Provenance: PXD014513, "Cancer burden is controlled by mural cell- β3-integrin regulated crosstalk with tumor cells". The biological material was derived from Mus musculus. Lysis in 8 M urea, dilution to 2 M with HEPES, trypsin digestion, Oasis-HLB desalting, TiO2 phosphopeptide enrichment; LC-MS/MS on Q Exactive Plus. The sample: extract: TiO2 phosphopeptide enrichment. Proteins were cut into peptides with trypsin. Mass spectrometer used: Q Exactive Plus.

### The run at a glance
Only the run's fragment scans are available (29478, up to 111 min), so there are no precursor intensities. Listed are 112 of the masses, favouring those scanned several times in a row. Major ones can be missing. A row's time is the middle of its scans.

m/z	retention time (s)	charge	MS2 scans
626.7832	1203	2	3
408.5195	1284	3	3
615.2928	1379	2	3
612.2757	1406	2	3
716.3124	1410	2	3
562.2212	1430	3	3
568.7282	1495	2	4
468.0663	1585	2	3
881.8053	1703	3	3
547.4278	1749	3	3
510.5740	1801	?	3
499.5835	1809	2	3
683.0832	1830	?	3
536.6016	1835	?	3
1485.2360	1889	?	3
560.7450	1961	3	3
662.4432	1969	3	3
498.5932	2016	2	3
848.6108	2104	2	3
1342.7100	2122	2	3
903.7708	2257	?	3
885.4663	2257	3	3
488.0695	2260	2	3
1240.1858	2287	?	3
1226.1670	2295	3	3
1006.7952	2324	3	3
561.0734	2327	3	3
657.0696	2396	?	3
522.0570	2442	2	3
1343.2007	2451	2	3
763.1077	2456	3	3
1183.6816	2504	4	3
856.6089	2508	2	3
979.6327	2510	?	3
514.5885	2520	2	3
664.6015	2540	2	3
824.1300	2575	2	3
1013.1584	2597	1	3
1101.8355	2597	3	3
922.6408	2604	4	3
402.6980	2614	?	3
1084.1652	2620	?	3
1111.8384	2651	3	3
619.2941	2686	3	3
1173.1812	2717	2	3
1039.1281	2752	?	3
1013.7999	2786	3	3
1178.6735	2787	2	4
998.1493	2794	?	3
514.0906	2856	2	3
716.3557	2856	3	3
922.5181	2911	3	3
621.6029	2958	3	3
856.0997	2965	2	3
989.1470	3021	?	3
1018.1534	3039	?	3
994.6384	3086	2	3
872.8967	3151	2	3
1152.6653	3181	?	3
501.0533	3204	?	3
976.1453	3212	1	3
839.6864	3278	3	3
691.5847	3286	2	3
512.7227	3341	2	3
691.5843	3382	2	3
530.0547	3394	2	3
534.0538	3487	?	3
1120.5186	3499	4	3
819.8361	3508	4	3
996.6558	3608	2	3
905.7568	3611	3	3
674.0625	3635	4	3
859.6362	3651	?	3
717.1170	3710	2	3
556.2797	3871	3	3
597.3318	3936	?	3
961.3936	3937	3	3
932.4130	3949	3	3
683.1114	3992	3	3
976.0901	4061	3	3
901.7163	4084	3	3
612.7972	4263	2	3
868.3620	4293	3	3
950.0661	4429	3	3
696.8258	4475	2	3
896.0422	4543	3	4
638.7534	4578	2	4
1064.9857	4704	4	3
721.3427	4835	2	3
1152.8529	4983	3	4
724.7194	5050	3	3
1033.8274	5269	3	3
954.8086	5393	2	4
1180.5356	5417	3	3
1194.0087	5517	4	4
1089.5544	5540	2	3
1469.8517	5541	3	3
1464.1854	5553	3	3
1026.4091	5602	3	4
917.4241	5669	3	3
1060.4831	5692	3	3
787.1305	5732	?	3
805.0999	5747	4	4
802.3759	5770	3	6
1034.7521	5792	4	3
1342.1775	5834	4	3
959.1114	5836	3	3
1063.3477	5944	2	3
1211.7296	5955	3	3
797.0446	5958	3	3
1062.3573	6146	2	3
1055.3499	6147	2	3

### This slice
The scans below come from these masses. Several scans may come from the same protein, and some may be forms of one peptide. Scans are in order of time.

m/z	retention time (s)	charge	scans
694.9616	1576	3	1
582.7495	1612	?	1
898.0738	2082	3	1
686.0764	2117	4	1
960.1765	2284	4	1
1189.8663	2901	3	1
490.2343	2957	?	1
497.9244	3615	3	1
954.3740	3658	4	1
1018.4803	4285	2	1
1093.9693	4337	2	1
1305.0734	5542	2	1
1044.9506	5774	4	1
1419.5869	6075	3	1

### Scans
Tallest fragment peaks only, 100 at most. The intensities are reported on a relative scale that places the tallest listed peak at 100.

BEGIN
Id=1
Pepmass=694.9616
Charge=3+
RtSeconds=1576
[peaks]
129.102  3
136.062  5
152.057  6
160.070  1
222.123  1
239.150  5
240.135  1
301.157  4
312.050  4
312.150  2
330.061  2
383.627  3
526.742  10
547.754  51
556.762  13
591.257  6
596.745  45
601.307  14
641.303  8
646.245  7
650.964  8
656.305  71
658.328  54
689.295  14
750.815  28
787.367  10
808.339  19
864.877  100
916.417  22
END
Annotated peaks: {"239.150": "b2-18", "240.135": "b2-17", "301.157": "y5^2+", "601.307": "y5", "641.303": "y6-17", "658.328": "y6", "689.295": "prec-17^3+", "750.815": "y13-98^2+", "787.367": "y7", "808.339": "y14-98^2+", "864.877": "y15-98^2+", "916.417": "y8"}
ID: QKIDDRDS[Phospho]EEEGPSNQR
ID confidence: very likely, 90%
Competing matches: none in contention

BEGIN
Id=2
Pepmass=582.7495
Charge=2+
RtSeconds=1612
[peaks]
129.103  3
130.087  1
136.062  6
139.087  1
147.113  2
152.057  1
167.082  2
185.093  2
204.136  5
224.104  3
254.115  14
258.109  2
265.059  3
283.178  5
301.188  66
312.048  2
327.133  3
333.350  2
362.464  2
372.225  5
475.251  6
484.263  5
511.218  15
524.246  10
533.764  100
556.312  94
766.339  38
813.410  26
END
Annotated peaks: {"129.103": "y1-18", "130.087": "y1-17", "147.113": "y1", "167.082": "b2-98", "185.093": "internal PS", "204.136": "y2", "254.115": "b3-98", "258.109": "internal QE", "265.059": "b2", "283.178": "y3-18", "301.188": "y3", "372.225": "y4", "511.218": "b5-98", "533.764": "prec-98^2+", "556.312": "y6", "766.339": "b8-98", "813.410": "y8"}
ID: S[Phospho]PSQEPSAPGK
ID confidence: very likely, 85%
Competing matches: SPS[Phospho]QEPSAPGK, long shot, 15%

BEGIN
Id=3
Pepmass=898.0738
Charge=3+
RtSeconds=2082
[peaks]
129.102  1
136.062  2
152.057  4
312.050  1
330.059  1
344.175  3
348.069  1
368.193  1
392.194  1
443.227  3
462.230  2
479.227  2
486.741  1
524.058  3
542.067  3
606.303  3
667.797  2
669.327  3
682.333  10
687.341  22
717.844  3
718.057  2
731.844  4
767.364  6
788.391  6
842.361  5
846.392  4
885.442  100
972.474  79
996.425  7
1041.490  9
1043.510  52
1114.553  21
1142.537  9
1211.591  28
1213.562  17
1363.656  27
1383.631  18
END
Annotated peaks: {"344.175": "y6^2+", "368.193": "internal PAAQ", "443.227": "y8^2+", "462.230": "y4", "486.741": "y9^2+", "606.303": "y12^2+", "669.327": "y6-18", "687.341": "y6", "788.391": "y7", "885.442": "y8", "972.474": "y9", "1041.490": "b10", "1043.510": "y10", "1114.553": "y11", "1142.537": "b11", "1211.591": "y12", "1213.562": "b12", "1383.631": "b14-98"}
ID: AKPAAQSEEETATS[Phospho]PAASPTPQSAER
ID confidence: likely, 80%
Competing matches: AKPAAQSEEETAT[Phospho]SPAASPTPQSAER, long shot, 10%

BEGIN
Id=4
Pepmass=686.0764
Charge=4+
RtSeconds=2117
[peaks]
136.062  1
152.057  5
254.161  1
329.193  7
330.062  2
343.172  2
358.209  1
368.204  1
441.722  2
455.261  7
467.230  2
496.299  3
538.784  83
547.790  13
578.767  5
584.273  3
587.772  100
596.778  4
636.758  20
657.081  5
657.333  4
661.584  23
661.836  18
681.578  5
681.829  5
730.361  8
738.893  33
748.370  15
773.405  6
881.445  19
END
Annotated peaks: {"254.161": "b2", "358.209": "y3", "368.204": "b3", "441.722": "b7^2+", "455.261": "y4", "496.299": "b4", "584.273": "b10-98^2+", "661.584": "prec-98^4+", "661.836": "prec-98^4+ 13C", "681.578": "prec-18^4+", "681.829": "prec-18^4+ 13C", "738.893": "y13^2+", "773.405": "y14-98^2+", "881.445": "y16-98^2+"}
ID: RPNKQEESES[Phospho]PVDRPLTENPPNK
ID confidence: very likely, 85%
Competing matches: none in contention

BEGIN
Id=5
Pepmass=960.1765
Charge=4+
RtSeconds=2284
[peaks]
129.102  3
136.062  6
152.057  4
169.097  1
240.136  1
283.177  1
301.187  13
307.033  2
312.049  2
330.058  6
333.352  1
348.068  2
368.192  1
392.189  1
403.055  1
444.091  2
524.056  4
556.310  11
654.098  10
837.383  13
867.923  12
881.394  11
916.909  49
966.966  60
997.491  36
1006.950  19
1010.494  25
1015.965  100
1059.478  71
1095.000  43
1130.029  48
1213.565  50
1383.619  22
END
Annotated peaks: {"129.102": "y1-18", "169.097": "internal PA", "240.136": "internal PAA", "283.177": "y3-18", "301.187": "y3", "368.192": "internal PAAQ", "556.310": "y6", "867.923": "y17-98^2+", "916.909": "y17^2+", "966.966": "y19-98^2+", "997.491": "y10", "1006.950": "y19-18^2+", "1010.494": "y20-98^2+", "1015.965": "y19^2+", "1059.478": "y20^2+", "1095.000": "y21^2+", "1213.565": "b12", "1383.619": "b14-98"}
ID: AKPAAQSEEETATS[Phospho]PAASPTPQSAERS[Phospho]PSQEPSAPGK
ID confidence: toss-up, 45%
Competing matches: AKPAAQSEEETATS[Phospho]PAASPTPQS[Phospho]AERSPSQEPSAPGK, long shot, 15%; AKPAAQS[Phospho]EEETATSPAASPTPQSAERS[Phospho]PSQEPSAPGK, long shot, 10%

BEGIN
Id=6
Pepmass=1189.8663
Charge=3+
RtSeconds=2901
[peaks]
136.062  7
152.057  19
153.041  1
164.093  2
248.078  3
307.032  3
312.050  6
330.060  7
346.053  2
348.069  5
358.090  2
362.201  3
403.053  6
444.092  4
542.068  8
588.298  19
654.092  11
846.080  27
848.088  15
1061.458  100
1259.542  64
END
Annotated peaks: {"362.201": "y3", "588.298": "y5", "1061.458": "y9", "1259.542": "y11"}
ID: KVEEGAEGDGVASNTQVQASALS[Phospho]PTPSEC[Carbamidomethyl]PESQK
ID confidence: long shot, 30%
Competing matches: KVEEGAEGDGVASNTQVQAS[Phospho]ALSPTPSEC[Carbamidomethyl]PESQK, long shot, 10%; KVEEGAEGDGVAS[Phospho]NTQVQASALSPTPSEC[Carbamidomethyl]PESQK, long shot, 10%

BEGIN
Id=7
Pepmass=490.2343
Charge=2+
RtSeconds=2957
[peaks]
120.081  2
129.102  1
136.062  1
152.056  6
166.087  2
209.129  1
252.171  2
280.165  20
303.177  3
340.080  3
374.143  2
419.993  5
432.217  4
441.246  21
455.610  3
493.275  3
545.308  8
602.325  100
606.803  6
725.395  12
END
Annotated peaks: {"280.165": "b3-98", "303.177": "y3", "432.217": "y4", "441.246": "prec-98^2+", "545.308": "y5", "602.325": "y6"}
ID: S[Phospho]PLGLEAGR
ID confidence: near certain, 99%
Competing matches: none in contention

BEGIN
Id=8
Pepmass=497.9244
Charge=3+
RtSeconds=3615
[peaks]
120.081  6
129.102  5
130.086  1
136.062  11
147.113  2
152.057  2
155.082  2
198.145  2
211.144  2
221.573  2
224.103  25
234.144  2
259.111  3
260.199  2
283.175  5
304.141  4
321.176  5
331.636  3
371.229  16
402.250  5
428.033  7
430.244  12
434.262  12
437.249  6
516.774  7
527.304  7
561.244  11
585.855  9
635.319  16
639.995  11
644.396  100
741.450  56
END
Annotated peaks: {"120.081": "F immonium", "129.102": "y1-18", "130.086": "y1-17", "147.113": "y1", "155.082": "internal PG", "211.144": "internal PI", "224.103": "b3-98", "234.144": "y2", "283.175": "internal PGK", "321.176": "y3", "371.229": "y7^2+", "430.244": "internal PGKF", "434.262": "y4", "437.249": "internal PGPGK", "585.855": "y11^2+", "644.396": "y6", "741.450": "y7"}
ID: S[Phospho]PGPGKFPPILSSK
ID confidence: near certain, 99%
Competing matches: none in contention

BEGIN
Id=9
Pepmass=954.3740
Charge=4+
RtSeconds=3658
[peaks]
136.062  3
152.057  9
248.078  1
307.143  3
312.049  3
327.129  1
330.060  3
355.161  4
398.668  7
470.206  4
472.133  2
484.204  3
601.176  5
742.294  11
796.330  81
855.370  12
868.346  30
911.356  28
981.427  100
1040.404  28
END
Annotated peaks: {"307.143": "y2", "327.129": "internal DPN", "355.161": "internal PEQ", "398.668": "y6^2+", "470.206": "y3", "484.204": "internal PEQE", "742.294": "internal PEQEEE", "796.330": "y6", "868.346": "b9", "911.356": "y7", "981.427": "b10", "1040.404": "y8"}
ID: GSAPHSESDIPEQEEEILGS[Phospho]DDDEQEDPNDYC[Carbamidomethyl]K
ID confidence: toss-up, 60%
Competing matches: none in contention

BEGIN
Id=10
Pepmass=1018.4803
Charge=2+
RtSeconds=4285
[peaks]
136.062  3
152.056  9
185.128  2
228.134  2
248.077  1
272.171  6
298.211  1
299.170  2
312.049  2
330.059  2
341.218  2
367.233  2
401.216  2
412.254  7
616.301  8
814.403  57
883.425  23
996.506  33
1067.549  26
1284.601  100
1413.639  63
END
Annotated peaks: {"185.128": "b2", "228.134": "internal LN", "272.171": "y2", "298.211": "b3", "299.170": "internal ALN", "341.218": "internal LNL", "401.216": "y3", "412.254": "b4", "616.301": "y5", "814.403": "y7", "883.425": "y8-98", "996.506": "y9-98", "1067.549": "y10-98", "1284.601": "y12-98", "1413.639": "y13-98"}
ID: IALNLEGC[Carbamidomethyl]ALS[Phospho]PTSQEPR
ID confidence: near certain, 99%
Competing matches: none in contention

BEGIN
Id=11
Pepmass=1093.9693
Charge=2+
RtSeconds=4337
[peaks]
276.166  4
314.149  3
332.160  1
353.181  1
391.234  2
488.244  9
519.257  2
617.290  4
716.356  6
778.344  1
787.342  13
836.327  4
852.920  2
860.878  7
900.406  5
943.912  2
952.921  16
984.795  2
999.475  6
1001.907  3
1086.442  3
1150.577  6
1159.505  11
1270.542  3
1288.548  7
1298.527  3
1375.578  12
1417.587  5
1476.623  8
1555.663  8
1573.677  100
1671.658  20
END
Annotated peaks: {"276.166": "y2", "314.149": "internal PSF-18", "332.160": "internal PSF", "488.244": "y4", "617.290": "y5", "716.356": "y6", "787.342": "y14-98^2+", "836.327": "y14^2+", "860.878": "y15-98^2+", "900.406": "y8-98", "952.921": "y17-98^2+", "999.475": "y9-98", "1001.907": "y17^2+", "1159.505": "y10-98", "1288.548": "y11-98", "1375.578": "y12-98", "1476.623": "y13-98", "1573.677": "y14-98", "1671.658": "y14"}
ID: ALPSFPTSEC[Carbamidomethyl]VS[Phospho]DVEPDTR
ID confidence: near certain, 99%
Competing matches: none in contention

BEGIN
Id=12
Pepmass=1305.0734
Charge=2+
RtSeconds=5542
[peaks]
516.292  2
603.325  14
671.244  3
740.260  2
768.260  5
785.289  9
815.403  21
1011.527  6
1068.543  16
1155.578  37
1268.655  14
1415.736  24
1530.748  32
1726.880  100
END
Annotated peaks: {"516.292": "y4", "603.325": "y5", "671.244": "b6-98", "785.289": "b7-98", "815.403": "y7", "1011.527": "y9", "1068.543": "y10", "1155.578": "y11", "1268.655": "y12", "1415.736": "y13", "1530.748": "y14", "1726.880": "y16"}
ID: TC[Carbamidomethyl]DS[Phospho]PQNPVDFISGPVPDSPFPR
ID confidence: very likely, 85%
Competing matches: T[Phospho]C[Carbamidomethyl]DSPQNPVDFISGPVPDSPFPR, long shot, 15%

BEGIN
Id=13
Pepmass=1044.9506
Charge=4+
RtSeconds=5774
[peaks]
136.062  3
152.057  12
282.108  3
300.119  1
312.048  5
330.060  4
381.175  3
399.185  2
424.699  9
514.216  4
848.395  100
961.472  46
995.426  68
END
Annotated peaks: {"282.108": "b3-18", "300.119": "b3", "381.175": "b4-18", "399.185": "b4", "424.699": "y7^2+", "514.216": "b5", "848.395": "y7", "961.472": "y8"}
ID: DPSVDITQDLVDESEEERFDDMSS[Phospho]PGLELPSC[Carbamidomethyl]ELSR
ID confidence: long shot, 35%
Competing matches: DPSVDITQDLVDESEEERFDDMS[Phospho]SPGLELPSC[Carbamidomethyl]ELSR, long shot, 10%; DPSVDITQDLVDES[Phospho]EEERFDDMSSPGLELPSC[Carbamidomethyl]ELSR, long shot, 10%

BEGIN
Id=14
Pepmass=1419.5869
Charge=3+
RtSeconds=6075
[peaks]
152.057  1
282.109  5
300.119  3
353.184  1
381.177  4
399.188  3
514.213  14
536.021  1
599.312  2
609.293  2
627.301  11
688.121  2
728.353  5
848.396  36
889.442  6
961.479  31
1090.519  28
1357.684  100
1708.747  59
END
Annotated peaks: {"282.109": "b3-18", "300.119": "b3", "381.177": "b4-18", "399.188": "b4", "514.213": "b5", "609.293": "b6-18", "627.301": "b6", "728.353": "b7", "848.396": "y7", "961.479": "y8", "1090.519": "y9", "1357.684": "y12"}
ID: DPSVDITQDLVDES[Phospho]EEERFDDMSS[Phospho]PGLELPSC[Carbamidomethyl]ELSR
ID confidence: toss-up, 50%
Competing matches: DPSVDITQDLVDESEEERFDDMS[Phospho]S[Phospho]PGLELPSC[Carbamidomethyl]ELSR, long shot, 15%; DPSVDIT[Phospho]QDLVDESEEERFDDMSS[Phospho]PGLELPSC[Carbamidomethyl]ELSR, long shot, 10%; DPSVDITQDLVDES[Phospho]EEERFDDMS[Phospho]SPGLELPSC[Carbamidomethyl]ELSR, long shot, 5%

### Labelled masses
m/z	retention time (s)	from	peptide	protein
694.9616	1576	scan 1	QKIDDRDS[Phospho]EEEGPSNQR	Ddx54
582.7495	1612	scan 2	S[Phospho]PSQEPSAPGK (site uncertain)	Eif3b
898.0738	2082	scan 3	AKPAAQSEEETATS[Phospho]PAASPTPQSAER (site uncertain)	Eif3b
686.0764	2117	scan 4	RPNKQEESES[Phospho]PVDRPLTENPPNK	Srpk1
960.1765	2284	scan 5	AKPAAQSEEETATS[Phospho]PAASPTPQSAERS[Phospho]PSQEPSAPGK (only a guess)	Eif3b, if the peptide is right
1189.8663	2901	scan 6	KVEEGAEGDGVASNTQVQASALS[Phospho]PTPSEC[Carbamidomethyl]PESQK (only a guess)	Ogfr, if the peptide is right
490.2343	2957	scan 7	S[Phospho]PLGLEAGR	Bap1
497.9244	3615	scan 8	S[Phospho]PGPGKFPPILSSK	Slc4a1ap
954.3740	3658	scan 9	GSAPHSESDIPEQEEEILGS[Phospho]DDDEQEDPNDYC[Carbamidomethyl]K (uncertain)	Srpk1, if the peptide is right
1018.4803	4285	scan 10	IALNLEGC[Carbamidomethyl]ALS[Phospho]PTSQEPR	Ogfr
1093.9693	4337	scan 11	ALPSFPTSEC[Carbamidomethyl]VS[Phospho]DVEPDTR	Ddx54
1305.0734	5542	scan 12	TC[Carbamidomethyl]DS[Phospho]PQNPVDFISGPVPDSPFPR (site uncertain)	Usp10
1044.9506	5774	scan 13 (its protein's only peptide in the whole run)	DPSVDITQDLVDESEEERFDDMSS[Phospho]PGLELPSC[Carbamidomethyl]ELSR (only a guess)	Ppp4r3a, if the peptide is right (rests on one peptide)
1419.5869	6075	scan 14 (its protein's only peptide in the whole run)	DPSVDITQDLVDES[Phospho]EEERFDDMSS[Phospho]PGLELPSC[Carbamidomethyl]ELSR (site uncertain)	Ppp4r3a (rests on one peptide)

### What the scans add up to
- Scans 1 and 11: 2 peptides of ATP-dependent RNA helicase DDX54 (Ddx54, Q8K4L0). These scans cover residues 63-81 and 767-783 of its 874 residues.
- Scans 2 and 3: 2 peptides of Eukaryotic translation initiation factor 3 subunit B (Eif3b, Q8JZQ9). These scans cover residues 62-98 of its 803 residues. Scan 5 may belong here too.